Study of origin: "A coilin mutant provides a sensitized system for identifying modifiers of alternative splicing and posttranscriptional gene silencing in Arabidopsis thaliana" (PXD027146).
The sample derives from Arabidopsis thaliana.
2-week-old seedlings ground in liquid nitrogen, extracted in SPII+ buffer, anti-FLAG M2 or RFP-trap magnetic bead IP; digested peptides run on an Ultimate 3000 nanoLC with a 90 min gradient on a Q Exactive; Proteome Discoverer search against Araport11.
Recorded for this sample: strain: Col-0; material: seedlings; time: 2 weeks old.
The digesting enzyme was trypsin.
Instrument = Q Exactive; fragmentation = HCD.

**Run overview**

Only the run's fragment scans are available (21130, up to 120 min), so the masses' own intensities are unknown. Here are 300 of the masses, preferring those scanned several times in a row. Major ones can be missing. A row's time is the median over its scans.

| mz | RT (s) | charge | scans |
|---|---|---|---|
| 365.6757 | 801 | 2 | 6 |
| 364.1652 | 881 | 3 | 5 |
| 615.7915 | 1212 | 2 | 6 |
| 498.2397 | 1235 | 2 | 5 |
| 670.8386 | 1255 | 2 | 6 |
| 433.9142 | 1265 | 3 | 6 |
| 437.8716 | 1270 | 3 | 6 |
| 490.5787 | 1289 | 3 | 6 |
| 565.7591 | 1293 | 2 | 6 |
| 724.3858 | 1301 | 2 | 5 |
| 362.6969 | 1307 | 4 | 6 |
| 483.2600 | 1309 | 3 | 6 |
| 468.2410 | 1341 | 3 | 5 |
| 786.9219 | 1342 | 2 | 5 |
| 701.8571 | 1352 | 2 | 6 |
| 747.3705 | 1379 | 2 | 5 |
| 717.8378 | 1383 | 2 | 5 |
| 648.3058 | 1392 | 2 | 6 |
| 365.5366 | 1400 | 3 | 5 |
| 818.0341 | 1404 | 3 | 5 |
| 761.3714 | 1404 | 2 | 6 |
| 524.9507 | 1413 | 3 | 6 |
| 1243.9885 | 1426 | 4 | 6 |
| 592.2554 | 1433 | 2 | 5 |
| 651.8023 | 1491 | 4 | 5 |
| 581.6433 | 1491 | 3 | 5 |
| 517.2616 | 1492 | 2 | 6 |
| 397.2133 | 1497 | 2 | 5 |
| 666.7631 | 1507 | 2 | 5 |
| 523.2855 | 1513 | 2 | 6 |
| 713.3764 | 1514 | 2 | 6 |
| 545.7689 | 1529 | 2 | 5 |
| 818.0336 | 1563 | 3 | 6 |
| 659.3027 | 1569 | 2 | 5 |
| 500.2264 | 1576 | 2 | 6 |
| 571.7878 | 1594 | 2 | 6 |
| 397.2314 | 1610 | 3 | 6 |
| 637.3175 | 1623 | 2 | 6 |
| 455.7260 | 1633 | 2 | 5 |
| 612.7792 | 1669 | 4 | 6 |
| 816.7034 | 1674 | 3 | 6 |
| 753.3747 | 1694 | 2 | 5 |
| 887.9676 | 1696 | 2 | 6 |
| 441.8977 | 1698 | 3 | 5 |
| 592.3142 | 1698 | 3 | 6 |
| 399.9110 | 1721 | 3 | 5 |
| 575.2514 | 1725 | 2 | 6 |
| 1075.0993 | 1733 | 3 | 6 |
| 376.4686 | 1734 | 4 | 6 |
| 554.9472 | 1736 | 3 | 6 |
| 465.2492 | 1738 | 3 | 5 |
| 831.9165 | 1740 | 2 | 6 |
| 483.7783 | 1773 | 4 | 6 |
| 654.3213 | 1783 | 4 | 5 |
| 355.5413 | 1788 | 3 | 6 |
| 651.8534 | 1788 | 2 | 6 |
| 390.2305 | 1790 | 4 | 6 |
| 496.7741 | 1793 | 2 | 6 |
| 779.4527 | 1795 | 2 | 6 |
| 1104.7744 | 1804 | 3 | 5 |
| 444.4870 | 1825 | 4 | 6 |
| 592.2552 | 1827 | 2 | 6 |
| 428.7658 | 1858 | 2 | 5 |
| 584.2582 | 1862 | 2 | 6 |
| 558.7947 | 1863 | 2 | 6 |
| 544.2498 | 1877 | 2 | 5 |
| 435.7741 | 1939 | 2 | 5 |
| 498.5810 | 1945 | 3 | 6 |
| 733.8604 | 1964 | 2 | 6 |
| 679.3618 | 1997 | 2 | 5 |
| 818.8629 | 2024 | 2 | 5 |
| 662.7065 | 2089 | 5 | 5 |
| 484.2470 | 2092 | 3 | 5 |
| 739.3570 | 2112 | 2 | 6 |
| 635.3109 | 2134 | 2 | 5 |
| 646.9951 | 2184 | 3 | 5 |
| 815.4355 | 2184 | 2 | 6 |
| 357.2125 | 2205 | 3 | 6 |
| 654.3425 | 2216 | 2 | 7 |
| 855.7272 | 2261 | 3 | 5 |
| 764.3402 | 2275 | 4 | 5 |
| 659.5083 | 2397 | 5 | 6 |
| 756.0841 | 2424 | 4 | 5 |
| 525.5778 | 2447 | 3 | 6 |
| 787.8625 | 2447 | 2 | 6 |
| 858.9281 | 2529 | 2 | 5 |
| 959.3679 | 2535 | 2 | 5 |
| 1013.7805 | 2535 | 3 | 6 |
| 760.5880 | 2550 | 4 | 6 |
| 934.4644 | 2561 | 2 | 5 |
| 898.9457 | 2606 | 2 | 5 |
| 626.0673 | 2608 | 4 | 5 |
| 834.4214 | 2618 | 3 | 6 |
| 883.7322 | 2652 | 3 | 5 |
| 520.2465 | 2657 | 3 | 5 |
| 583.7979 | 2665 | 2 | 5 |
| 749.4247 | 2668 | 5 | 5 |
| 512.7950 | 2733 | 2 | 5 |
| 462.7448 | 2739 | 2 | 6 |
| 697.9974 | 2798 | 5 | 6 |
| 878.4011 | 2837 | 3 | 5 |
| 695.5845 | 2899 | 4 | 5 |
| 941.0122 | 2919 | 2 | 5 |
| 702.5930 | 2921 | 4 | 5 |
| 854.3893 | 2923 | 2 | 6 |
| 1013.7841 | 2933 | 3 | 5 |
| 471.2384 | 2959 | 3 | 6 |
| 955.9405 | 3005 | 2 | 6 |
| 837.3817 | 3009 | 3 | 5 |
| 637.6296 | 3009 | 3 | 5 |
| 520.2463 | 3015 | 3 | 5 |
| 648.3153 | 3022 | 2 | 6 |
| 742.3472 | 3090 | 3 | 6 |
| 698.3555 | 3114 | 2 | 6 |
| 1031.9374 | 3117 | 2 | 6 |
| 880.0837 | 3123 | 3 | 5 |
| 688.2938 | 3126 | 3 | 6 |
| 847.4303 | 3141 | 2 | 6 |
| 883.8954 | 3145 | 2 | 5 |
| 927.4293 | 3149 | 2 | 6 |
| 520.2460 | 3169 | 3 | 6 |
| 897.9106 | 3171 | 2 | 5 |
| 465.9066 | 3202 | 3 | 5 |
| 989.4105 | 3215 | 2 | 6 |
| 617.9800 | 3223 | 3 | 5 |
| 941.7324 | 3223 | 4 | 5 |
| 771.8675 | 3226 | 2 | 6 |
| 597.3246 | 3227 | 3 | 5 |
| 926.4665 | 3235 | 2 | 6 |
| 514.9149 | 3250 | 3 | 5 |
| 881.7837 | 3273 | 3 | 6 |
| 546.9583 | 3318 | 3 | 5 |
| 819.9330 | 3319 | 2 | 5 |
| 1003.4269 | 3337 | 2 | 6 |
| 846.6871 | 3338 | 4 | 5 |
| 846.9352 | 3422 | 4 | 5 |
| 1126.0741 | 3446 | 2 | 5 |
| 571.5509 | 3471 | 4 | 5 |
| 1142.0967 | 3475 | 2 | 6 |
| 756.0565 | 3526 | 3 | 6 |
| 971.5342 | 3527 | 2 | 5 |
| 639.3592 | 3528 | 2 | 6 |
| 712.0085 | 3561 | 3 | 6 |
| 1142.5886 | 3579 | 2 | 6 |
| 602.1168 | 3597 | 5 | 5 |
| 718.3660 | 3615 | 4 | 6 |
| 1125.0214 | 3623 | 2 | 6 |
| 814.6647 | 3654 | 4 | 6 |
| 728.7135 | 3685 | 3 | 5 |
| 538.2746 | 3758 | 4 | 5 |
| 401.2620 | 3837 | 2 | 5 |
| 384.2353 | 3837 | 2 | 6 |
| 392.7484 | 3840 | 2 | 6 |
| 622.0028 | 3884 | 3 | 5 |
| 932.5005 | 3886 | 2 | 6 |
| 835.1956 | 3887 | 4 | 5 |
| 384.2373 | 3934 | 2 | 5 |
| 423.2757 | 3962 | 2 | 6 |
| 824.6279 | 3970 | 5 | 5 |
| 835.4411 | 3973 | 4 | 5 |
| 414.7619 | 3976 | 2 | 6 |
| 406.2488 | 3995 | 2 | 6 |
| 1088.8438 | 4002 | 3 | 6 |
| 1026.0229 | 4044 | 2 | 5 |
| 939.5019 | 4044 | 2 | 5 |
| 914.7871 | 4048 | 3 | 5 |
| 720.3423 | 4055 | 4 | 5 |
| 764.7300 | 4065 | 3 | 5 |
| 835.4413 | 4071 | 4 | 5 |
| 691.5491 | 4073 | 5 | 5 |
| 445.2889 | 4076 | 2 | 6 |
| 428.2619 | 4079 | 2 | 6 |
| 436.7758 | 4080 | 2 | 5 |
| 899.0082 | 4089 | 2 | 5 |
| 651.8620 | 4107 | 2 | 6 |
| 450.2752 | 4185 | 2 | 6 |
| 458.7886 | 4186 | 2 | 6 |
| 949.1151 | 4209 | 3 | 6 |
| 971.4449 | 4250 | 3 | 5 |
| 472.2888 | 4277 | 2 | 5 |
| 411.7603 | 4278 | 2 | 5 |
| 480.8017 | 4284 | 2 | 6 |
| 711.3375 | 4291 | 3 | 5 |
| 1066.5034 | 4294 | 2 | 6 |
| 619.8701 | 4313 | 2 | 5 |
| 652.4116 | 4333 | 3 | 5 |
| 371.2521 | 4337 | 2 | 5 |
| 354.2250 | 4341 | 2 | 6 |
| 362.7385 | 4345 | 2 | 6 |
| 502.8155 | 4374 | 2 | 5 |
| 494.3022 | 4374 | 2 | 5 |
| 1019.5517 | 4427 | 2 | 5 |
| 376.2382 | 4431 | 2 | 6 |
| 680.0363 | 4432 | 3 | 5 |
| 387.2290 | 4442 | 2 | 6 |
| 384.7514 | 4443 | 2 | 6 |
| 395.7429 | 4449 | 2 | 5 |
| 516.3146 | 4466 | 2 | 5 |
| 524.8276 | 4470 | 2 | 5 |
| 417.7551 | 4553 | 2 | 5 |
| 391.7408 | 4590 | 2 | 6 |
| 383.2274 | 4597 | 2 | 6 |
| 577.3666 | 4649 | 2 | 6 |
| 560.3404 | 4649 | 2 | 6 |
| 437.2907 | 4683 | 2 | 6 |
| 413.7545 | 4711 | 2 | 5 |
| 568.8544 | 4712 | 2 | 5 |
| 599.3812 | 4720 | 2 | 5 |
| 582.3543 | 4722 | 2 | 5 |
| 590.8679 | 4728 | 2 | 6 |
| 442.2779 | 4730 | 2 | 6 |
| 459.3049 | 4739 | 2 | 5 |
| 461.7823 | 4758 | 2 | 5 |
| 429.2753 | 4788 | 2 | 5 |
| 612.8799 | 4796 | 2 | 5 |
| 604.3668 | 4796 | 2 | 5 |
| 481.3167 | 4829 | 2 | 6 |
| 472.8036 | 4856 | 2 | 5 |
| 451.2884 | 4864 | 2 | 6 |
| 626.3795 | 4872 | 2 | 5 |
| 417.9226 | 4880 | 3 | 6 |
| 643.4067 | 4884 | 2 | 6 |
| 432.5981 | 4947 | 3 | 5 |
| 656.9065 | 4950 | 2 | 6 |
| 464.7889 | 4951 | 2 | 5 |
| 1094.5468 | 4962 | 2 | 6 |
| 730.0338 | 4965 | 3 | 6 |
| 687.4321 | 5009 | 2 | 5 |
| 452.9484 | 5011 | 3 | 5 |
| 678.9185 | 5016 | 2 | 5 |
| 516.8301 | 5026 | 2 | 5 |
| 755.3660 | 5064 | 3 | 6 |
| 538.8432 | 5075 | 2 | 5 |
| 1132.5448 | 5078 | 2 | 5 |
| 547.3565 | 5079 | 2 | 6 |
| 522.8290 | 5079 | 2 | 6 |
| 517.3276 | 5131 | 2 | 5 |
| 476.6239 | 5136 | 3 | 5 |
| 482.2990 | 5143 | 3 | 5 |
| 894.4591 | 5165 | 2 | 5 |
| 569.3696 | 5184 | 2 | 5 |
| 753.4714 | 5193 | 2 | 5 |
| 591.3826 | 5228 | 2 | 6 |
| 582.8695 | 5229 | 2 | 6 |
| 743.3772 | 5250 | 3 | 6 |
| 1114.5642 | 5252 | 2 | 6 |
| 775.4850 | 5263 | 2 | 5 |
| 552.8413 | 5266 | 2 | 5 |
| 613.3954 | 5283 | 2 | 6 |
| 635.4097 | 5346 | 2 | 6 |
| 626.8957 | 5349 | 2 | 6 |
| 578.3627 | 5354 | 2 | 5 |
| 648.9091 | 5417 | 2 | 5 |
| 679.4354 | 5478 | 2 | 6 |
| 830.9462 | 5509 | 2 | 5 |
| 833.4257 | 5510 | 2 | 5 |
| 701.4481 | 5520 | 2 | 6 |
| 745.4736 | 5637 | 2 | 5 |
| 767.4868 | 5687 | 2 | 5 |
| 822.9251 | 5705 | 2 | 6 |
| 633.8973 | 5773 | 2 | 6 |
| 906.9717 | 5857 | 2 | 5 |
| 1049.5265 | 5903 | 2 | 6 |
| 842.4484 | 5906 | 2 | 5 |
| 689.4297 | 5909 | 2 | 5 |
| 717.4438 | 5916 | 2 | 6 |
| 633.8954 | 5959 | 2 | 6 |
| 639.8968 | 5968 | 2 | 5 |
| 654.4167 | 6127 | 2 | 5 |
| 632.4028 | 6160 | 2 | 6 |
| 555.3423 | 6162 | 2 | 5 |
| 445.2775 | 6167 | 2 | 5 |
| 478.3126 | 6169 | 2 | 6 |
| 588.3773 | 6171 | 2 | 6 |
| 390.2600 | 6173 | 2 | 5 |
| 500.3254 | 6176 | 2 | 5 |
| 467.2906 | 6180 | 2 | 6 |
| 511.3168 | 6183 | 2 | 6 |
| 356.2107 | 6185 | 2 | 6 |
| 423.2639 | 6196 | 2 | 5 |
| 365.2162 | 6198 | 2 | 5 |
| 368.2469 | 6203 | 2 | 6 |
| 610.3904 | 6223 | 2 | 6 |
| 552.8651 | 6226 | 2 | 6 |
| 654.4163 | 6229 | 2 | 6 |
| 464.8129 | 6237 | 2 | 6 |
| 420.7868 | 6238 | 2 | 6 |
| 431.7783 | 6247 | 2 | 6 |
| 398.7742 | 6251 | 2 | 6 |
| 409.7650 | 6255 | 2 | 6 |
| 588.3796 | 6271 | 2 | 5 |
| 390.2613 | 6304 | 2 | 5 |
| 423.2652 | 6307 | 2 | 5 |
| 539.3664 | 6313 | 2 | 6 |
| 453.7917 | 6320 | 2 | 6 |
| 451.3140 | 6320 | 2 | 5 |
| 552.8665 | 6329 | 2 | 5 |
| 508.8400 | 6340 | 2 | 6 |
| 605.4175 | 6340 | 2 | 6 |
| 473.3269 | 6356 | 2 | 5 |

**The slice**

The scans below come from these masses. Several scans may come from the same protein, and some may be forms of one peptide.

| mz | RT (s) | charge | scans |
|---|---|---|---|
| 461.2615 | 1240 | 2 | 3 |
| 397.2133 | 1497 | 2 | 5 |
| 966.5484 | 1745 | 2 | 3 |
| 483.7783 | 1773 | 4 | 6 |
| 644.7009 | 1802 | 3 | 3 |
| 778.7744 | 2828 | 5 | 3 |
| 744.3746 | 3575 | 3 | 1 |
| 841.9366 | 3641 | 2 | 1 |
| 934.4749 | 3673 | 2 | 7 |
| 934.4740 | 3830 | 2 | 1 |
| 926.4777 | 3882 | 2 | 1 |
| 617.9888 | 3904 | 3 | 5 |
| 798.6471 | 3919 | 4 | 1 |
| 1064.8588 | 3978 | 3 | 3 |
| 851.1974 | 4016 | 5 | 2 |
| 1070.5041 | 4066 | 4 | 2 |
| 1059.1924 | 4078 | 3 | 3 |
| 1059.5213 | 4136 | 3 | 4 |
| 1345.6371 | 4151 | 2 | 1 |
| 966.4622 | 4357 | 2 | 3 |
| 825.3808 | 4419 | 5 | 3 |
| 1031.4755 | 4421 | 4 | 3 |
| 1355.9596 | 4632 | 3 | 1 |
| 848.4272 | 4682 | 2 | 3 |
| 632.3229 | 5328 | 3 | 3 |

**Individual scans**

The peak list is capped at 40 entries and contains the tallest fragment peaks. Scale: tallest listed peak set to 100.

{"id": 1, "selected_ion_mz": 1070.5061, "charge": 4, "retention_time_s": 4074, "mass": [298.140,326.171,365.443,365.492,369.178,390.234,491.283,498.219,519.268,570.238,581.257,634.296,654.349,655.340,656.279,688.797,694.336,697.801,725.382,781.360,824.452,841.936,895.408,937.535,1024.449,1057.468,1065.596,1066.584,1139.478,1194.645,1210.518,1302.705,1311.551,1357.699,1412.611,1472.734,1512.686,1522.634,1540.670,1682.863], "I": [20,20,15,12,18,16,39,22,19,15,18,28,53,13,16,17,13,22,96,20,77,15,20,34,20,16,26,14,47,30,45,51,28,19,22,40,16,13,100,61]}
Suggested sequence: RYAQDFNEDATTQPAEAETLANC[+57.0215]PIDYEQLVAYTGSVK (90%)
Protein: Coilin (COIL, Q8RWK8)
Annotated peaks:
b13	1540.670
y7	725.382
y8	824.452
y15	1682.863
y6	654.349
b9	1139.478
b10	1210.518
y13	1472.734
y5	491.283
y9	937.535
y11	1194.645
b5	634.296
b11	1311.551
y10	1065.596
int(PAEAE)	498.219
b12-H2O++	697.801
b12	1412.611
b6	781.360
int(PAE)	298.140
b7	895.408
b8	1024.449
int(PID)	326.171
y12	1357.699
b4	519.268
int(PAEA)	369.178
b11++	656.279
y4	390.234
b9++	570.238
y15++	841.936

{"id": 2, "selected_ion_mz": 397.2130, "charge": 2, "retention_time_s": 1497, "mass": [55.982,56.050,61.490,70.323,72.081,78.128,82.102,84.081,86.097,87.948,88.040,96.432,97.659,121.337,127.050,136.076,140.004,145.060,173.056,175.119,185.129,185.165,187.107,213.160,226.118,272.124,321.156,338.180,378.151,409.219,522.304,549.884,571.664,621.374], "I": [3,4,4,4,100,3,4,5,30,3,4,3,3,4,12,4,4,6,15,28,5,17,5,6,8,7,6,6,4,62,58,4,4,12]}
Suggested sequence: GDVIAYR (99%)
Protein: Coilin (COIL, Q8RWK8)
Annotated peaks:
immonium V	72.081
y3	409.219
y4	522.304
immonium L/I	86.097
y1	175.119
int(VI-CO)	185.165
b2	173.056
y5	621.374
b3	272.124
y2	338.180
y2-NH3	321.156
a2	145.060
int(VI)	213.160
int(IA)	185.129
immonium Y	136.076
immonium D	88.040

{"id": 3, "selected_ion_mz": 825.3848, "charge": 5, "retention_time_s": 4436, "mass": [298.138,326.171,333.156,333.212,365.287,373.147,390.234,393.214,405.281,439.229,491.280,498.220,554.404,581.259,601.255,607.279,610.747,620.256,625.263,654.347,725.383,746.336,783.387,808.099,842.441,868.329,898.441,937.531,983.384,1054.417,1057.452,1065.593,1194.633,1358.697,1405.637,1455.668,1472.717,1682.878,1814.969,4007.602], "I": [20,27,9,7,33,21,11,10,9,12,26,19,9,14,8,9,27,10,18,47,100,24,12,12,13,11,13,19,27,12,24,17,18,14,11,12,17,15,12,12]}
Against scan 1, this peptide measures about 156.11 Da lighter. Shared peaks include that scan's y5, y6, y7, y9, y10, y11, y13 and y15. Shifted by that mass: scan 1's b6 to 625.263 (b5 here), b9 to 983.384 (b8 here), b10 to 1054.417 (b9 here).
Suggested sequence: YAQDFNEDATTQPAEAETLANC[+57.0215]PIDYEQLVAYTGSVK (90%)
Protein: Coilin (COIL, Q8RWK8)
Annotated peaks:
y7	725.383
y6	654.347
b8	983.384
int(PID)	326.171
y5	491.280
int(PIDYEQ)	746.336
int(PAE)	298.138
y9	937.531
int(PAEAE)	498.220
b5	625.263
y11	1194.633
y13	1472.717
y10	1065.593
y15	1682.878
b9	1054.417
y4	390.234
y3	333.212

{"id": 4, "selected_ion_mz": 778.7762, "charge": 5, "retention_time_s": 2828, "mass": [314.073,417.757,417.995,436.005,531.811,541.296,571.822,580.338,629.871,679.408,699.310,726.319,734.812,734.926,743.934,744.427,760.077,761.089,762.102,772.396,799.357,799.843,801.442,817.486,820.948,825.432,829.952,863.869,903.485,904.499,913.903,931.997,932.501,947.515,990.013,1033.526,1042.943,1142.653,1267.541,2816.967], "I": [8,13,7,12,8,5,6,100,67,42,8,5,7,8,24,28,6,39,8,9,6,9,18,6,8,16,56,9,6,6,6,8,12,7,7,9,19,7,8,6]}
Suggested sequence: EKHC[+57.0215]ETLENQQAEEVSDGFGDEVVPVEVRPGHIR (90%)
Protein: Coilin (COIL, Q8RWK8)
Annotated peaks:
y10++	580.338
y11++	629.871
y15++	829.952
y12++	679.408
y13++	743.934
b18++	1042.943
y14++	801.442
y7++	417.757
y17++ iso1	932.501
b14++	863.869
b11++	699.310
y17++	931.997
y13-H2O++	734.926
y9++	531.811
y15-H2O++	820.948
y10-NH3	1142.653
y10-NH3++	571.822
b13++	799.357
y16++	903.485
y7-NH3	817.486
b12-NH3++	726.319

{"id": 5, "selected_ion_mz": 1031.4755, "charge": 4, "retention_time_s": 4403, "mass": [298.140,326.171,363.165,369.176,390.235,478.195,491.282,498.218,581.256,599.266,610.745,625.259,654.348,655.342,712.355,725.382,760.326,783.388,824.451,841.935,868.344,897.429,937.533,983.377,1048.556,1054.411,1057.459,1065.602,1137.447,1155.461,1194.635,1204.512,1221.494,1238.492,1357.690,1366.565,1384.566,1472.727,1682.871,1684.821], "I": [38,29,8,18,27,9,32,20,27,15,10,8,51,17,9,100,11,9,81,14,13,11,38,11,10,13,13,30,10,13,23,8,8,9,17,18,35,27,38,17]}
Same neutral mass as scan 3, at another charge. The peaks in common include that scan's y5, y6, y7, y9, y10, y11, y13 and y15.
Suggested sequence: YAQDFNEDATTQPAEAETLANC[+57.0215]PIDYEQLVAYTGSVK (99%)
Protein: Coilin (COIL, Q8RWK8)
Annotated peaks:
y7	725.382
y8	824.451
y6	654.348
y9	937.533
int(PAE)	298.140
y15	1682.871
b12	1384.566
y5	491.282
y10	1065.602
int(PID)	326.171
y13	1472.727
y4	390.235
y11	1194.635
int(PAEAE)	498.218
b12-H2O	1366.565
int(PAEA)	369.176
y12	1357.690
int(PAEAET)	599.266
y15++	841.935
b7	868.344
b9	1054.411
b10	1155.461
b8	983.377
b10-H2O	1137.447
y10-NH3	1048.556
b11-H2O	1238.492
b4	478.195
b5	625.259
b3	363.165

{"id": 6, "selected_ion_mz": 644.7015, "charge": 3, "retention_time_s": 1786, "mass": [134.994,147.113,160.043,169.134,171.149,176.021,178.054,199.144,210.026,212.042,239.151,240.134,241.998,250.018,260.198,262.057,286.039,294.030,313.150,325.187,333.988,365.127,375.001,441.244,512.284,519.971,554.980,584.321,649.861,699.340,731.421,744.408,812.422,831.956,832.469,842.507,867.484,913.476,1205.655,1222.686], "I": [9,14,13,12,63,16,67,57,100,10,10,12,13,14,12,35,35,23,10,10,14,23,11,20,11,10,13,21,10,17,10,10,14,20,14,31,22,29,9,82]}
Suggested sequence: VVAPSQKPVITIDHQATK (90%)
Protein: Coilin (COIL, Q8RWK8)
Annotated peaks:
y11	1222.686
a2	171.149
b2	199.144
y8	913.476
y16++	867.484
y5	584.321
int(PSQK)	441.244
y15++	831.956
y6	699.340
y1	147.113
y7	812.422
y15+++	554.980
int(PSQ)	313.150
y13-NH3++	731.421
y11-NH3	1205.655

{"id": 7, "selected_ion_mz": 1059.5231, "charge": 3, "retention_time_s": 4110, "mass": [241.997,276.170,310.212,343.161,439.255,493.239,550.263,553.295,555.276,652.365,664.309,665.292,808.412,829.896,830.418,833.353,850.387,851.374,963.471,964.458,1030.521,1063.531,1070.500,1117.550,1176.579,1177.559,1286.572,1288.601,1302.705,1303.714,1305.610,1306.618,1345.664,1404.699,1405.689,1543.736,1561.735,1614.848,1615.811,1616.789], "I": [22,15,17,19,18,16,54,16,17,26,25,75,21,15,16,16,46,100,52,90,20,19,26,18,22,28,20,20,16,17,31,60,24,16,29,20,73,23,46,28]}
Suggested sequence: FKPLAGTDEASLDSEPLVENVLWN[+0.9840]GNMTK (90%) or FKPLAGTDEASLDSEPLVEN[+0.9840]VLWNGNMTK (5%)
Protein: Coilin (COIL, Q8RWK8)
Annotated peaks under the best match:
y7	851.374
y8	964.458
y6	665.292
b15	1561.735
y11	1306.618
y5	550.263
y14	1615.811
y12	1405.689
y10	1177.559
int(PLVENV)	652.365
b13	1345.664
y14++	808.412
b10	1030.521
b15-H2O	1543.736
y11-H2O	1288.601
int(VEN)	343.161
y9	1063.531
int(EPLV)	439.255
b11	1117.550
int(PLV)	310.212
int(PLAGTD)	555.276
int(PLVEN)	553.295
y7-H2O	833.353
y4	493.239
b2	276.170
b16++	829.896

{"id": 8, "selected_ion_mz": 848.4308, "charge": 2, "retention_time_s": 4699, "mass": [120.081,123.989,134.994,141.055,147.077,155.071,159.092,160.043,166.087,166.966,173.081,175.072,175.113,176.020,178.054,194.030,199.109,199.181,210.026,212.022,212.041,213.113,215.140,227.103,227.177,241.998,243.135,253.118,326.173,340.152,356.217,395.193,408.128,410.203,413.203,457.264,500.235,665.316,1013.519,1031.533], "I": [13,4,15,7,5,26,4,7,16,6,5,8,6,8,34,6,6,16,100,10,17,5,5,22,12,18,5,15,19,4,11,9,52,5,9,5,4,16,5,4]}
Suggested sequence: LIELTSSWTPEVSSF (90%)
Protein: Coilin (COIL, Q8RWK8)
Annotated peaks:
int(PEV)	326.173
y6	665.316
y1	166.087
a2	199.181
y2	253.118
immonium F	120.081
b2	227.177
b3	356.217
int(PEVS)	413.203
int(IELT)	457.264
b9-H2O	1013.519
int(PEVSS)	500.235
immonium W	159.092
y3	340.152
b9	1031.533

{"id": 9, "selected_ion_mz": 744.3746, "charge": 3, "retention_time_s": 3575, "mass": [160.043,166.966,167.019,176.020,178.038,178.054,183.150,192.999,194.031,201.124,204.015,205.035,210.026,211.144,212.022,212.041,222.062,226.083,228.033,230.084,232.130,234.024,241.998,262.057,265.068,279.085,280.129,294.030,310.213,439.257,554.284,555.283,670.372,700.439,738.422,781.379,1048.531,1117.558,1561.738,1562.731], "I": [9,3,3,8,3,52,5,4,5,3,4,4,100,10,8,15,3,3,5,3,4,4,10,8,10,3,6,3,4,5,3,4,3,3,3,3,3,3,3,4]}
Compared with scan 7, this peptide measures about 945.45 Da lighter. The peaks in common include scan 7's b11 and b15. Shifted by that mass: scan 7's y14 to 670.372 (y6 here).
Suggested sequence: FKPLAGTDEASLDSEPLVENV (60%)
Protein: Coilin (COIL, Q8RWK8), if the peptide is right
Annotated peaks:
b15 iso1	1562.731
y2	232.130
b15	1561.738
b11	1117.558
b20-H2O++	1048.531
y6	670.372
b15++	781.379

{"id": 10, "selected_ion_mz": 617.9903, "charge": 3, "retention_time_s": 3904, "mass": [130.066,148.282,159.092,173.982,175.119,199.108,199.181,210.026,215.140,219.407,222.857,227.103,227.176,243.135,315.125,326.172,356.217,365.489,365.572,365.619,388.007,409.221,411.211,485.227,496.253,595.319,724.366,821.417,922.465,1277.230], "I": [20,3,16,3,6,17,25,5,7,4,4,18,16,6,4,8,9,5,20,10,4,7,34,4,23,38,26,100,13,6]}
Compared with scan 8, this peptide measures about 156.10 Da heavier. Shared peaks include scan 8's b2 and b3. Shifted by that mass: scan 8's y2 to 409.221 (y3 here), y3 to 496.253 (y4 here), y6 to 821.417 (y7 here).
Suggested sequence: LIELTSSWTPEVSSFR (99%)
Protein: Coilin (COIL, Q8RWK8)
Annotated peaks:
y7	821.417
y5	595.319
y7++	411.211
y6	724.366
a2	199.181
y4	496.253
int(PE)	227.103
int(TP)	199.108
immonium W	159.092
b2	227.176
y8	922.465
b3	356.217
int(PEV)	326.172
y3	409.221
int(LT)	215.140
y1	175.119
int(IE)	243.135

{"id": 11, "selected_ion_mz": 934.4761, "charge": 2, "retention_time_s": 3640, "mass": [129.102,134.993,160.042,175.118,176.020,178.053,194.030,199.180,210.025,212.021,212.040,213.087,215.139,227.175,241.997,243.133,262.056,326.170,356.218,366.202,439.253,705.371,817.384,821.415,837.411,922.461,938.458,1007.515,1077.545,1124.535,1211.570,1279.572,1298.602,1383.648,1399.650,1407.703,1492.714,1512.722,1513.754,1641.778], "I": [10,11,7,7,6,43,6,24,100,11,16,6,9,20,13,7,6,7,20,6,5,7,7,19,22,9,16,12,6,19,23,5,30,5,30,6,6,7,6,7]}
Relative to scan 10, this peptide measures about 15.99 Da heavier. Shared peaks include scan 10's b2, b3, y1, y7 and y8.
Suggested sequence: LIELTSSW[+15.9949]TPEVSSFR (60%) or LIELTSSWTP[+15.9949]EVSSFR (10%)
Protein: Coilin (COIL, Q8RWK8), if the peptide is right
Annotated peaks under the best match:
y11	1298.602
y12	1399.650
a2	199.180
y10	1211.570
b2	227.175
b3	356.218
y7	821.415
y9	1124.535
y8	922.461
int(PEV)	326.170
y13	1512.722
y14	1641.778
y1	175.118

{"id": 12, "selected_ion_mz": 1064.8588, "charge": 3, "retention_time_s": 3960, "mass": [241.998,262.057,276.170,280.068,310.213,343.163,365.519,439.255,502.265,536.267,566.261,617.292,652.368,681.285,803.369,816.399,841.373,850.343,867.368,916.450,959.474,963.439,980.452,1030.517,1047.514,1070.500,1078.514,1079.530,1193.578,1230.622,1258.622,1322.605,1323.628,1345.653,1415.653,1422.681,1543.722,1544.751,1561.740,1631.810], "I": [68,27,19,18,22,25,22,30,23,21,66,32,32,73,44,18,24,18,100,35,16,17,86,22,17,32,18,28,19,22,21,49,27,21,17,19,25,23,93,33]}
Compared with scan 7, this peptide measures about 16.01 Da heavier. Shared peaks include that scan's b2, b10, b13 and b15. Moved by the same mass: scan 7's y5 to 566.261, y6 to 681.285, y7 to 867.368, y8 to 980.452, y9 to 1079.530.
Suggested sequence: FKPLAGTDEASLDSEPLVENVLWN[+0.9840]GNM[+15.9949]TK (90%)
Protein: Coilin (COIL, Q8RWK8)
Annotated peaks:
y7	867.368
b15	1561.740
y8	980.452
y6	681.285
y5	566.261
y11	1322.605
y7-CH4SO	803.369
y8-CH4SO	916.450
y14	1631.810
int(PLVENV)	652.368
y6-CH4SO	617.292
int(EPLV)	439.255
y9	1079.530
int(VEN)	343.163
b15-H2O	1543.722
y5-CH4SO	502.265
int(PLV)	310.213
b12	1230.622
b10	1030.517
b13	1345.653
y10	1193.578
b2	276.170
y7-NH3	850.343
y14++	816.399
y8-NH3	963.439
b14-NH3	1415.653
b9	959.474

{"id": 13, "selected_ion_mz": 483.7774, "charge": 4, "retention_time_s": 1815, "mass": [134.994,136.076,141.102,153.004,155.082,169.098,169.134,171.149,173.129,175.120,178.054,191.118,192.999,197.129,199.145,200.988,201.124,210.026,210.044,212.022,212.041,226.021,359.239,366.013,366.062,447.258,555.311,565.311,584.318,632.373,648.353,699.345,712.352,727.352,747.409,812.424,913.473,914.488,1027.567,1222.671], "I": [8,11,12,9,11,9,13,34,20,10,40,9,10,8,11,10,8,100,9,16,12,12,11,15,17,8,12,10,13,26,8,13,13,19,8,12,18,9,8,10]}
Same neutral mass as scan 6, in a different charge state and at about the same time. Shared peaks include scan 6's b2, y5, y6, y7 and y8.
Suggested sequence: VVAPSQKPVITIDHQATK (90%)
Protein: Coilin (COIL, Q8RWK8)
Annotated peaks:
a2	171.149
y8	913.473
y6	699.345
y5	584.318
y7	812.424
b2	199.145
y4	447.258

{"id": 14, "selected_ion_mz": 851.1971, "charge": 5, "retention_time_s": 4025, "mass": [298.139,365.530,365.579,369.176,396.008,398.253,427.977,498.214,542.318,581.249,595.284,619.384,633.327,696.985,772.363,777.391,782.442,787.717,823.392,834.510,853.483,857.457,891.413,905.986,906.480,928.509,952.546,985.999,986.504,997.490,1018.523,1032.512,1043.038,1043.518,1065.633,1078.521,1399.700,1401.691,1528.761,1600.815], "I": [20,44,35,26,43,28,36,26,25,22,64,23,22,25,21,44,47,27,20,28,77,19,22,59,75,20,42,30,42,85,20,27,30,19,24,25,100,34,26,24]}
Suggested sequence: YAQDFNEDATTQPAEAETLAN[+0.9840]C[+57.0215]PIDYEQLVAYTGSVKK (30%) or YAQDFN[+0.9840]EDATTQPAEAETLANC[+57.0215]PIDYEQLVAYTGSVKK (30%) or YAQDFNEDATTQPAEAETLANC[+57.0215]PIDYEQLVAYTGSVKK at M+1 (15%) or YAQ[+0.9840]DFNEDATTQPAEAETLANC[+57.0215]PIDYEQLVAYTGSVKK (5%)
Protein: Coilin (COIL, Q8RWK8), if the peptide is right
Annotated peaks under the best match:
y8	853.483
y16++ iso1	906.480
y16++	905.986
y7	782.442
y17++ iso1	986.504
y9	952.546
y17++	985.999
int(PAEA)	369.176
y10	1065.633
y14	1600.815
y6	619.384
int(PAE)	298.139
y15++	857.457
y18++	1043.518

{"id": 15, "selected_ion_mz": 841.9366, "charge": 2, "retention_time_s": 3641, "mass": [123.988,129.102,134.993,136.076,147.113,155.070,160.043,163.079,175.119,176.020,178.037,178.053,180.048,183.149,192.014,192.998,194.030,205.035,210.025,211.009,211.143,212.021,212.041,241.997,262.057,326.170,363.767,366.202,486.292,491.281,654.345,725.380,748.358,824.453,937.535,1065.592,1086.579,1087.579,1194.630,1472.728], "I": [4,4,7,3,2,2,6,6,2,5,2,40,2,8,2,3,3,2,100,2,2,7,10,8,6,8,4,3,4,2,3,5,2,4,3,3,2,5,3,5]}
Relative to scan 5, the neutral mass is about 2440.01 Da lighter. Shared peaks include scan 5's y5, y6, y7, y8, y9, y10, y11 and y13.
Suggested sequence: PIDYEQLVAYTGSVK (99%)
Protein: Coilin (COIL, Q8RWK8)
Annotated peaks:
a2	183.149
b3	326.170
y7	725.380
y13	1472.728
y8	824.453
y1-H2O	129.102
y10	1065.592
y9	937.535
y11	1194.630
immonium Y	136.076
y6	654.345
y5	491.281
y1	147.113
b2	211.143

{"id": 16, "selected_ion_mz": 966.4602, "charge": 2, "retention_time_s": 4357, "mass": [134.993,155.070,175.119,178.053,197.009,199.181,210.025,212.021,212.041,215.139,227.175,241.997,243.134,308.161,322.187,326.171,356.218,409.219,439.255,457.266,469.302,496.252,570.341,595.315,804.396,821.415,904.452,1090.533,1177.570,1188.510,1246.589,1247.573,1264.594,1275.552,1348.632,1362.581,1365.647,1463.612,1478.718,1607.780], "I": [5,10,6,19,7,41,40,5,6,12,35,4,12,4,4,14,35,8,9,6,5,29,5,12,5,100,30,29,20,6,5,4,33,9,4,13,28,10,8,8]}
Against scan 10, the neutral mass is about 79.96 Da heavier. Shared peaks include scan 10's b2, b3, y1, y3, y4, y5 and y7.
Suggested sequence: LIELTSSWT[+79.9663]PEVSSFR (99%)
Protein: Coilin (COIL, Q8RWK8)
Annotated peaks:
y7	821.415
a2	199.181
b2	227.175
b3	356.218
y11-H3PO4	1264.594
y8-H3PO4	904.452
y9-H3PO4	1090.533
y4	496.252
y12-H3PO4	1365.647
y10-H3PO4	1177.570
int(PEV)	326.171
y11	1362.581
int(IE)	243.134
y5	595.315
int(LT)	215.139
y12	1463.612
y14-H3PO4	1607.780
y3	409.219
y13-H3PO4	1478.718
y9	1188.510
y1	175.119
int(IELT)	457.266
b4	469.302
int(PEV-H2O)	308.161
y2	322.187

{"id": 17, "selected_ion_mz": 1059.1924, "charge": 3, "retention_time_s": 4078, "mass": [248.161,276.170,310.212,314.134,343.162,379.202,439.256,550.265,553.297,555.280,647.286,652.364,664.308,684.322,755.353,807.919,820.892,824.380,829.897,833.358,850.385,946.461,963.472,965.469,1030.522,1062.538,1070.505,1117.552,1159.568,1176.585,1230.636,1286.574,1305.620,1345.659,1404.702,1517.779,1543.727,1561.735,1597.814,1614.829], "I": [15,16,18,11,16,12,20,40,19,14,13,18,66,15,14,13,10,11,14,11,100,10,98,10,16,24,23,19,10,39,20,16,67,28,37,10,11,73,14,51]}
Compared with scan 7, this peptide measures about 0.99 Da lighter. The peaks in common include scan 7's b2, b10, b11, b13, b15, b16++ and y5. Shifted by that mass: scan 7's y6 to 664.308, y7 to 850.385, y8 to 963.472, y9 to 1062.538, y10 to 1176.585.
Suggested sequence: FKPLAGTDEASLDSEPLVENVLWNGNMTK (99%)
Protein: Coilin (COIL, Q8RWK8)
Annotated peaks:
y7	850.385
y8	963.472
b15	1561.735
y11	1305.620
y6	664.308
y14	1614.829
y5	550.265
y10	1176.585
y12	1404.702
b13	1345.659
y9	1062.538
b12	1230.636
int(EPLV)	439.256
b11	1117.552
int(PLVEN)	553.297
int(PLVENV)	652.364
int(PLV)	310.212
int(VEN)	343.162
b10	1030.522
b2	276.170
y2	248.161
int(PLAGTD)	555.280
y14-NH3	1597.814
b16++	829.897
y14++	807.919
y6-NH3	647.286
y3	379.202
y7-NH3	833.358
int(SEP)	314.134
b15-H2O	1543.727
y10-NH3	1159.568
y13	1517.779
b16-H2O++	820.892

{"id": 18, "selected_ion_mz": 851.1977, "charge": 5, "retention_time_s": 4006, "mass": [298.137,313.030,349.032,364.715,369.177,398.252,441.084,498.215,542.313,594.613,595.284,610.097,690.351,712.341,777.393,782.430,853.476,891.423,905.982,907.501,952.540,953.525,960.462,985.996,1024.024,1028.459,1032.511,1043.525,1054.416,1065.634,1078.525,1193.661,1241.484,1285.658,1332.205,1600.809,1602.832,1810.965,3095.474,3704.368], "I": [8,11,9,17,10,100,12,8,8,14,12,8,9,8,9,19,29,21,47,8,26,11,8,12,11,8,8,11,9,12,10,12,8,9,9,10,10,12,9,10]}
Suggested sequence: YAQDFNEDATTQPAEAETLANC[+57.0215]PIDYEQLVAYTGSVKK at M+1 (45%) or YAQDFNEDATTQ[+0.9840]PAEAETLANC[+57.0215]PIDYEQLVAYTGSVKK (15%) or YAQDFNEDATTQPAEAETLAN[+0.9840]C[+57.0215]PIDYEQLVAYTGSVKK (15%) or YAQDFN[+0.9840]EDATTQPAEAETLANC[+57.0215]PIDYEQLVAYTGSVKK (10%)
Protein: Coilin (COIL, Q8RWK8)
Annotated peaks under the best match:
y16++	905.982
y8	853.476
y9	952.540
y7	782.430
y17++	985.996
y10	1065.634
y16	1810.965
y19++	1078.525
y14	1600.809
int(PAEA)	369.177
b9	1054.416
y23++	1285.658
int(PAEAE)	498.215
int(PAE)	298.137

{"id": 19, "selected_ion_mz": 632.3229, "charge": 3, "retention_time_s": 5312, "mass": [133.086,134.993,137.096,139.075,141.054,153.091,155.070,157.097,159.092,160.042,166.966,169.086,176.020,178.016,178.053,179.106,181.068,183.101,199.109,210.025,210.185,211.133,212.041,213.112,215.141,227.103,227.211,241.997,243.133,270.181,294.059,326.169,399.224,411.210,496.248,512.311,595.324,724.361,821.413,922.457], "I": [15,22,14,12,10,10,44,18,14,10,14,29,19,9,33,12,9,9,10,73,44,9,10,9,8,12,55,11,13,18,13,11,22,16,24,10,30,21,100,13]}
Compared with scan 10, the neutral mass is about 43.00 Da heavier. Shared peaks include scan 10's y4, y5, y6, y7, y7++ and y8. Moved by the same mass: scan 10's b2 to 270.181, b3 to 399.224.
Suggested sequence: [+43.0058]-LIELTSSWTPEVSSFR (90%)
Protein: Coilin (COIL, Q8RWK8)
Annotated peaks:
y7	821.413
y5	595.324
y4	496.248
b3	399.224
y6	724.361
b1	157.097
b2	270.181
y7++	411.210
immonium W	159.092
y8	922.457
int(PEV)	326.169
b4	512.311

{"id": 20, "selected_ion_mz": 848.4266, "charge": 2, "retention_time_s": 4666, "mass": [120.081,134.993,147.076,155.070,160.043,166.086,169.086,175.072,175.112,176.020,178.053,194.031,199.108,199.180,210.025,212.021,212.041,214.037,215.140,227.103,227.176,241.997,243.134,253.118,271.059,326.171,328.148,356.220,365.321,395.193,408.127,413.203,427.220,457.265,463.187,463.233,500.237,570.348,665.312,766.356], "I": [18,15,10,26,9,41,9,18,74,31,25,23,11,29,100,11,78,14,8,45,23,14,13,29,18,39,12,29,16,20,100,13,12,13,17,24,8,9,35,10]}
The same precursor as scan 8. The peaks in common include scan 8's b2, b3, y1, y2 and y6.
Suggested sequence: LIELTSSWTPEVSSF (99%)
Protein: Coilin (COIL, Q8RWK8)
Annotated peaks:
y1	166.086
int(PEV)	326.171
y6	665.312
a2	199.180
y2	253.118
b3	356.220
b2	227.176
immonium F	120.081
int(PEVS)	413.203
int(IELT)	457.265
int(TPEV)	427.220
int(TPE)	328.148
y7	766.356
b5	570.348
int(PEVSS)	500.237

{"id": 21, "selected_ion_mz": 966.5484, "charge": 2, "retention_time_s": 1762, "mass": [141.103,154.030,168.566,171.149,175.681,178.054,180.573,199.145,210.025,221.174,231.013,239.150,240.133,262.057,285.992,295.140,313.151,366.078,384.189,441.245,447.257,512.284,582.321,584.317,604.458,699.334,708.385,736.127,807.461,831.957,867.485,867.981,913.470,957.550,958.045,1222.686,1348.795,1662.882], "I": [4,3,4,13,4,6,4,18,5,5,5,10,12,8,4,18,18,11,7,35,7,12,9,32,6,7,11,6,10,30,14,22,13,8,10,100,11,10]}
Same neutral mass as scan 6, in a different charge state and at about the same time. Shared peaks include scan 6's b2, y5, y6, y8, y11, y15++ and y16++.
Suggested sequence: VVAPSQKPVITIDHQATK (99%)
Protein: Coilin (COIL, Q8RWK8)
Annotated peaks:
y11	1222.686
int(PSQK)	441.245
y5	584.317
y15++	831.957
y16++ iso1	867.981
int(PSQ)	313.151
b2	199.145
int(PSQ-H2O)	295.140
y16++	867.485
a2	171.149
y8	913.470
b13	1348.795
b8	807.461
prec-NH3++	958.045
b6	582.321
prec-H2O++	957.550
int(APSQ)	384.189
y4	447.257
y6	699.334

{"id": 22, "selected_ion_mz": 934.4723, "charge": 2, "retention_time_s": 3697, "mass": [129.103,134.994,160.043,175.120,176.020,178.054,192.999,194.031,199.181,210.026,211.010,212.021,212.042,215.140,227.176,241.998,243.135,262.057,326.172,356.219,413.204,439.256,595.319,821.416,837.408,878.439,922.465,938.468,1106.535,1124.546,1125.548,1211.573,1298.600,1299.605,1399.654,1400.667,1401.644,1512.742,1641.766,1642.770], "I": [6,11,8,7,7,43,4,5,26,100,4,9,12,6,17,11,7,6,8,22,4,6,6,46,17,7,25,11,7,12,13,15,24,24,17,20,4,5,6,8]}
Relative to scan 10, this peptide measures about 15.98 Da heavier. Recurring here: that scan's b2, b3, y1, y5, y7 and y8.
Suggested sequence: LIELTSSW[+15.9949]TPEVSSFR (75%)
Protein: Coilin (COIL, Q8RWK8), if the peptide is right
Annotated peaks:
y7	821.416
a2	199.181
y8	922.465
y11 iso1	1299.605
y11	1298.600
b3	356.219
y12 iso1	1400.667
b2	227.176
y12	1399.654
y10	1211.573
y9 iso1	1125.548
y9	1124.546
y14 iso1	1642.770
int(PEV)	326.172
y9-H2O	1106.535
y1	175.120
y5	595.319
y14	1641.766
y13	1512.742
int(PEVS)	413.204

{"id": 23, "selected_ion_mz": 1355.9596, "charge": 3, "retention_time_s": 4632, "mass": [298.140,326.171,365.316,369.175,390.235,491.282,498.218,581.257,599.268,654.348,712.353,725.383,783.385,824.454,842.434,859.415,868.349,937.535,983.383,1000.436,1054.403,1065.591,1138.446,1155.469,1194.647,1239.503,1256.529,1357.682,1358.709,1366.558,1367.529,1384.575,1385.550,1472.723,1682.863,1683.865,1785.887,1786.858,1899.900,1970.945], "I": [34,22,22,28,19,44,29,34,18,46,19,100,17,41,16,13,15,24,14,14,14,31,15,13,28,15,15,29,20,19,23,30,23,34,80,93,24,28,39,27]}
Relative to scan 5, the neutral mass is about 57.02 Da lighter. Recurring here: that scan's y7, y8, y9, y10, y11, y12, y13 and y15.
Suggested sequence: YAQDFNEDATTQPAEAETLANCPIDYEQLVAYTGSVK (99%)
Protein: Coilin (COIL, Q8RWK8)
Annotated peaks:
y7	725.383
y15 iso1	1683.865
y15	1682.863
y6	654.348
y5	491.282
y8	824.454
y17	1899.900
y13	1472.723
int(PAE)	298.140
y10	1065.591
b12	1384.575
y12	1357.682
int(PAEAE)	498.218
y11	1194.647
int(PAEA)	369.175
y18	1970.945
y9	937.535
y16	1785.887
b12-NH3	1367.529
int(PID)	326.171
b12-H2O	1366.558
y4	390.235
int(PAEAET)	599.268
b10-NH3	1138.446
b7	868.349
b11-NH3	1239.503
b11	1256.529
b8	983.383
b9	1054.403
b10	1155.469

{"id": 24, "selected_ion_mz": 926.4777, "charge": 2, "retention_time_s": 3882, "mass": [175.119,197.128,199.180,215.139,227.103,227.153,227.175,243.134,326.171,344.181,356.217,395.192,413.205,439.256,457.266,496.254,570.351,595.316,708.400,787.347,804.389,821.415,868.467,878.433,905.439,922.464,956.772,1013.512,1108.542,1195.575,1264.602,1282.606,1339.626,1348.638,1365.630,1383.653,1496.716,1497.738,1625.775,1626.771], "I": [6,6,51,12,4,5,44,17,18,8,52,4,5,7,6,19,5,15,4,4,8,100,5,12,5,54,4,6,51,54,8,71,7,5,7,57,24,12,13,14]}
Same neutral mass as scan 10, in a different charge state and at about the same time. Shared peaks include scan 10's b2, b3, y1, y4, y5, y7 and y8.
Suggested sequence: LIELTSSWTPEVSSFR (99%)
Protein: Coilin (COIL, Q8RWK8)
Annotated peaks:
y7	821.415
y11	1282.606
y12	1383.653
y8	922.464
y10	1195.575
b3	356.217
a2	199.180
y9	1108.542
b2	227.175
y4	496.254
int(PEV)	326.171
int(IE)	243.134
y5	595.316
y14 iso1	1626.771
y14	1625.775
int(LT)	215.139
y11-H2O	1264.602
int(ELT)	344.181
y7-NH3	804.389
y12-H2O	1365.630
int(IELT)	457.266
int(LT-H2O)	197.128
y1	175.119
y8-NH3	905.439
b5	570.351
int(PEVS)	413.205
int(PE)	227.103

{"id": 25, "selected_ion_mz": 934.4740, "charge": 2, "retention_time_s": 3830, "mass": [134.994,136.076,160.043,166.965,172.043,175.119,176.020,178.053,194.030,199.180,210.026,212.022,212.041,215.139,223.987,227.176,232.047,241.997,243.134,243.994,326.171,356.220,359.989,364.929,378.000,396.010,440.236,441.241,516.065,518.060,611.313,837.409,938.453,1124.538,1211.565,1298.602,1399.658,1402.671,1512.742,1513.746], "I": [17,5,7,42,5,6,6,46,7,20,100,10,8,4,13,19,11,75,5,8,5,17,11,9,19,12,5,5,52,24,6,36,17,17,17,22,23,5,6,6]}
Suggested sequence: LIELTSSWTP[+15.9949]EVSSFR (35%)
Protein: Coilin (COIL, Q8RWK8), if the peptide is right
Annotated peaks:
y7	837.409
y12	1399.658
y11	1298.602
a2	199.180
b2	227.176
b3	356.220
y8	938.453
y10	1211.565
y9	1124.538
y1	175.119
y13 iso1	1513.746
y13	1512.742

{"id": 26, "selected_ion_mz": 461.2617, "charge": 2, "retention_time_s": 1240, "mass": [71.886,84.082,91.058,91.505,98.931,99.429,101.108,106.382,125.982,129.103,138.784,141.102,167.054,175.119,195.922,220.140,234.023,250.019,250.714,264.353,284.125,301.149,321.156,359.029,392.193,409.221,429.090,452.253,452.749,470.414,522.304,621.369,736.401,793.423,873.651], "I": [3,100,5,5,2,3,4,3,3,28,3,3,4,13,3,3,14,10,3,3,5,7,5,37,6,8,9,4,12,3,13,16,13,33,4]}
Against scan 2, this peptide measures about 128.10 Da heavier. Shared peaks include that scan's y1, y3, y4 and y5. Shifted by that mass: that scan's b2 to 301.149 (b3 here).
Suggested sequence: KGDVIAYR (99%)
Protein: Coilin (COIL, Q8RWK8)
Annotated peaks:
immonium K-NH3	84.082
y7	793.423
y5	621.369
y1	175.119
y4	522.304
y6	736.401
prec-NH3++	452.749
y3	409.221
b3	301.149
y3-NH3	392.193
y2-NH3	321.156
b3-NH3	284.125
a1	101.108
prec-H2O++	452.253

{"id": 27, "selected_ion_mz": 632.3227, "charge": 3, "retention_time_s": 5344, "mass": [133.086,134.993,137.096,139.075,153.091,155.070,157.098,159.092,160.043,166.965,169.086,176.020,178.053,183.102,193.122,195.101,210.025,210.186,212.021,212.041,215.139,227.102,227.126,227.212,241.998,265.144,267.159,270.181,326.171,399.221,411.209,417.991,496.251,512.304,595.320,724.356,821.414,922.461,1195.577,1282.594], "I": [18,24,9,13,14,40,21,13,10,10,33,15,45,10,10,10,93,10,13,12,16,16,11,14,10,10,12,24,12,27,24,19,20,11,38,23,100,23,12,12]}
The same precursor as scan 19. Shared peaks include that scan's b3, b4, y4, y5, y6, y7, y7++ and y8.
Suggested sequence: [+43.0058]-LIELTSSWTPEVSSFR (85%)
Protein: Coilin (COIL, Q8RWK8)
Annotated peaks:
y7	821.414
y5	595.320
b3	399.221
b2	270.181
y7++	411.209
y6	724.356
y8	922.461
b1	157.098
y4	496.251
int(PE)	227.102
int(LT)	215.139
immonium W	159.092
int(PEV)	326.171
y11	1282.594
y10	1195.577
b4	512.304

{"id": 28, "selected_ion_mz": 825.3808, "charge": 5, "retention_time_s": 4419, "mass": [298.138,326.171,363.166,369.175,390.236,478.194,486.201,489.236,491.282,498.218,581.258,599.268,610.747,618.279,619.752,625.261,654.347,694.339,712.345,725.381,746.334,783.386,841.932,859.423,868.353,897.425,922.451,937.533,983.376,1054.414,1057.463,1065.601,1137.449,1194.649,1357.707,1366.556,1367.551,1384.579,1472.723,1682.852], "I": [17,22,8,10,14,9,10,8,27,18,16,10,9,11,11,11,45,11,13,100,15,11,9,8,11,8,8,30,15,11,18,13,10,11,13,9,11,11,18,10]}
Same neutral mass as scan 5, in a different charge state and at about the same time. Shared peaks include that scan's y7, y9, y10, y11, y12, y13, y15 and y15++.
Suggested sequence: YAQDFNEDATTQPAEAETLANC[+57.0215]PIDYEQLVAYTGSVK (90%)
Protein: Coilin (COIL, Q8RWK8)
Annotated peaks:
y7	725.381
y6	654.347
y9	937.533
y5	491.282
int(PID)	326.171
int(PAEAE)	498.218
y13	1472.723
int(PAE)	298.138
int(PIDYEQ)	746.334
b8	983.376
y4	390.236
y12	1357.707
y10	1065.601
y11	1194.649
b9	1054.414
b12	1384.579
b5	625.261
int(PIDYE)	618.279
b7	868.353
b12-NH3	1367.551
b10-H2O	1137.449
int(C[+57.0215]PID)	486.201
int(PAEAET)	599.268
y15	1682.852
int(PAEA)	369.175
y15++	841.932
b4	478.194
b12-H2O	1366.556
b3	363.166
int(PIDY)	489.236

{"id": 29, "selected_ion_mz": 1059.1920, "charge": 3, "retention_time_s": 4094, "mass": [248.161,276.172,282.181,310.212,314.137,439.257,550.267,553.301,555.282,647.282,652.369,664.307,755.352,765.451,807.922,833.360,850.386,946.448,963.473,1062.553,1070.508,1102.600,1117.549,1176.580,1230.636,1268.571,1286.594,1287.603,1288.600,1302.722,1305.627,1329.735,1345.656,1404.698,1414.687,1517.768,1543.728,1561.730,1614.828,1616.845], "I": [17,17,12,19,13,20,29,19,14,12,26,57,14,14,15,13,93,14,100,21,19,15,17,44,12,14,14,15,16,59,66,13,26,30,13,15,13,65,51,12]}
Same precursor as scan 17 and at about the same time. Recurring here: that scan's y8, y9, y10, y11, y12, y13, y14 and y14++.
Suggested sequence: FKPLAGTDEASLDSEPLVENVLWNGNMTK (99%)
Protein: Coilin (COIL, Q8RWK8)
Annotated peaks:
y8	963.473
y7	850.386
y11	1305.627
b15	1561.730
y6	664.307
y14	1614.828
y10	1176.580
y12	1404.698
y5	550.267
int(PLVENV)	652.369
b13	1345.656
y9	1062.553
int(EPLV)	439.257
int(PLV)	310.212
int(PLVEN)	553.301
b11	1117.549
y2	248.161
b2	276.172
y11-NH3	1288.600
y11-H2O	1287.603
y14++	807.922
y13	1517.768
y8-NH3	946.448
y7-NH3	833.360
b14-H2O	1414.687
int(SEP)	314.137
b15-H2O	1543.728
int(PLA)	282.181
y6-NH3	647.282
b12	1230.636

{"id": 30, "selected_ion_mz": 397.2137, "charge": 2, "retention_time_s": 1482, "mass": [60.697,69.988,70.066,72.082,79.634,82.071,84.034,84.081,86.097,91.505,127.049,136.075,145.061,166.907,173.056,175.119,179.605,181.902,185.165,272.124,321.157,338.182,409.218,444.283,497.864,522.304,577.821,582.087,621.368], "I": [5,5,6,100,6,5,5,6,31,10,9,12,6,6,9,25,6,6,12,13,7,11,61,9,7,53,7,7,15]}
Same precursor as scan 2 and at about the same time. Shared peaks include scan 2's b2, b3, y1, y2, y3, y4 and y5.
Suggested sequence: GDVIAYR (99%)
Protein: Coilin (COIL, Q8RWK8)
Annotated peaks:
immonium V	72.082
y3	409.218
y4	522.304
immonium L/I	86.097
y1	175.119
y5	621.368
b3	272.124
immonium Y	136.075
y2	338.182
b2	173.056
y2-NH3	321.157
a2	145.061

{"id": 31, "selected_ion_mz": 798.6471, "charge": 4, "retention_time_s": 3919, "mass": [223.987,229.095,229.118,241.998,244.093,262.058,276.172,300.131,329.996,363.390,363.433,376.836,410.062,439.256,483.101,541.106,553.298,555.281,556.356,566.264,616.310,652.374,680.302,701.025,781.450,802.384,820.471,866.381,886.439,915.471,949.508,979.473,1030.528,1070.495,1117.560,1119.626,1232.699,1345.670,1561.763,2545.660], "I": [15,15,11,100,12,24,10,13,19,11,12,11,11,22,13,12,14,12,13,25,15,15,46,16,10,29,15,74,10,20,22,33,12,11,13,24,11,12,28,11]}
Compared with scan 12, this peptide measures about 1.00 Da lighter. Shared peaks include that scan's b2, b10, b13 and y5. Shifted by that mass: scan 12's y6 to 680.302, y7 to 866.381, y8 to 979.473.
Suggested sequence: FKPLAGTDEASLDSEPLVENVLWNGNM[+15.9949]TK (90%)
Protein: Coilin (COIL, Q8RWK8)
Annotated peaks:
y7	866.381
y6	680.302
y8	979.473
y7-CH4SO	802.384
y5	566.264
int(EPLV)	439.256
y8-CH4SO	915.471
y6-CH4SO	616.310
int(PLVENV)	652.374
int(PLVEN)	553.298
b11	1117.560
int(PLAGTD)	555.281
b13	1345.670
b10	1030.528
b17++	886.439
b2	276.172

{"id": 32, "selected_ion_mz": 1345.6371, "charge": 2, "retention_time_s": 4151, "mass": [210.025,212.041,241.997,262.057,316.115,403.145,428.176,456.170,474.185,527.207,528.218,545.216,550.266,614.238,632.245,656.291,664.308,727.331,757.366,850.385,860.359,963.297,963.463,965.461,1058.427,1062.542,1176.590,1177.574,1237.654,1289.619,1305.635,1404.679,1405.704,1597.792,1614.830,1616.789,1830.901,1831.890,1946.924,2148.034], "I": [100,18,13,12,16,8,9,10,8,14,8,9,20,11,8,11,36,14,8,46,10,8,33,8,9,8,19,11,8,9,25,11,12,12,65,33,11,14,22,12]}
Compared with scan 29, this peptide measures about 485.29 Da lighter. Shared peaks include scan 29's y6, y7, y8, y9, y10, y11, y12 and y14. Shifted by that mass: that scan's b11 to 632.245 (b7 here), b13 to 860.359 (b9 here).
Suggested sequence: AGTDEASLDSEPLVENVLWNGNMTK (99%)
Protein: Coilin (COIL, Q8RWK8)
Annotated peaks:
y14	1614.830
y7	850.385
y6	664.308
y8	963.463
y11	1305.635
y5	550.266
y10	1176.590
int(DEA)	316.115
y16 iso1	1831.890
b6-H2O	527.207
b8-H2O	727.331
y14-NH3	1597.792
y12	1404.679
b7-H2O	614.238
y16	1830.901
b5-H2O	456.170
b9	860.359
b6	545.216
b11-H2O	1058.427
b7	632.245
y9	1062.542
b5	474.185
int(GTDE)	403.145

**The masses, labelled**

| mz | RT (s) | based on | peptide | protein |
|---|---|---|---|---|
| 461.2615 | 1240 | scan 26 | KGDVIAYR | COIL |
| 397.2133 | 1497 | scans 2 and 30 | GDVIAYR | COIL |
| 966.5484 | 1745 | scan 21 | VVAPSQKPVITIDHQATK | COIL |
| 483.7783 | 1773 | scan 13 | VVAPSQKPVITIDHQATK | COIL |
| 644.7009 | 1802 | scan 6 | VVAPSQKPVITIDHQATK | COIL |
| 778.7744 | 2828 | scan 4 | EKHC[+57.0215]ETLENQQAEEVSDGFGDEVVPVEVRPGHIR | COIL |
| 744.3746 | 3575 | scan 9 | FKPLAGTDEASLDSEPLVENV (uncertain) | COIL, if the peptide is right |
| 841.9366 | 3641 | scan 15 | PIDYEQLVAYTGSVK | COIL |
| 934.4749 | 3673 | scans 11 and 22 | LIELTSSW[+15.9949]TPEVSSFR (uncertain) | COIL, if the peptide is right |
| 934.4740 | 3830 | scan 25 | LIELTSSWTP[+15.9949]EVSSFR (only a guess) | COIL, if the peptide is right |
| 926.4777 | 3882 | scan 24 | LIELTSSWTPEVSSFR | COIL |
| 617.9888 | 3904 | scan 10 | LIELTSSWTPEVSSFR | COIL |
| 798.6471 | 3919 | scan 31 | FKPLAGTDEASLDSEPLVENVLWNGNM[+15.9949]TK | COIL |
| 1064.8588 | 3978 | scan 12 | FKPLAGTDEASLDSEPLVENVLWN[+0.9840]GNM[+15.9949]TK | COIL |
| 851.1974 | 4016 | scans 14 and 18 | YAQDFNEDATTQPAEAETLANC[+57.0215]PIDYEQLVAYTGSVKK at M+1 (uncertain) | COIL |
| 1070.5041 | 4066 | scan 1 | RYAQDFNEDATTQPAEAETLANC[+57.0215]PIDYEQLVAYTGSVK | COIL |
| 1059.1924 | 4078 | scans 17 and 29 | FKPLAGTDEASLDSEPLVENVLWNGNMTK | COIL |
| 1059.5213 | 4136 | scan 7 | FKPLAGTDEASLDSEPLVENVLWN[+0.9840]GNMTK (site uncertain) | COIL |
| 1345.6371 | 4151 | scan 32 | AGTDEASLDSEPLVENVLWNGNMTK | COIL |
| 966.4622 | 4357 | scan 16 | LIELTSSWT[+79.9663]PEVSSFR | COIL |
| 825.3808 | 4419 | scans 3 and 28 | YAQDFNEDATTQPAEAETLANC[+57.0215]PIDYEQLVAYTGSVK | COIL |
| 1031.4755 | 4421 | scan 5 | YAQDFNEDATTQPAEAETLANC[+57.0215]PIDYEQLVAYTGSVK | COIL |
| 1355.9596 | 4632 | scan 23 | YAQDFNEDATTQPAEAETLANCPIDYEQLVAYTGSVK | COIL |
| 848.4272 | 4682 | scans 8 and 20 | LIELTSSWTPEVSSF | COIL |
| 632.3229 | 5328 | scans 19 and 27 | [+43.0058]-LIELTSSWTPEVSSFR | COIL |

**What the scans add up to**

- Scans 1, 2, 3, 4, 5, 6, 7, 8, 10, 12, 13, 15, 16, 17, 18, 19, 20, 21, 23, 24, 26, 27, 28, 29, 30, 31 and 32: 12 peptides of Coilin (COIL, Q8RWK8). These scans cover residues 288-368 and 384-445 of its 608 residues. Scans 9, 11, 14, 22 and 25 may belong here too.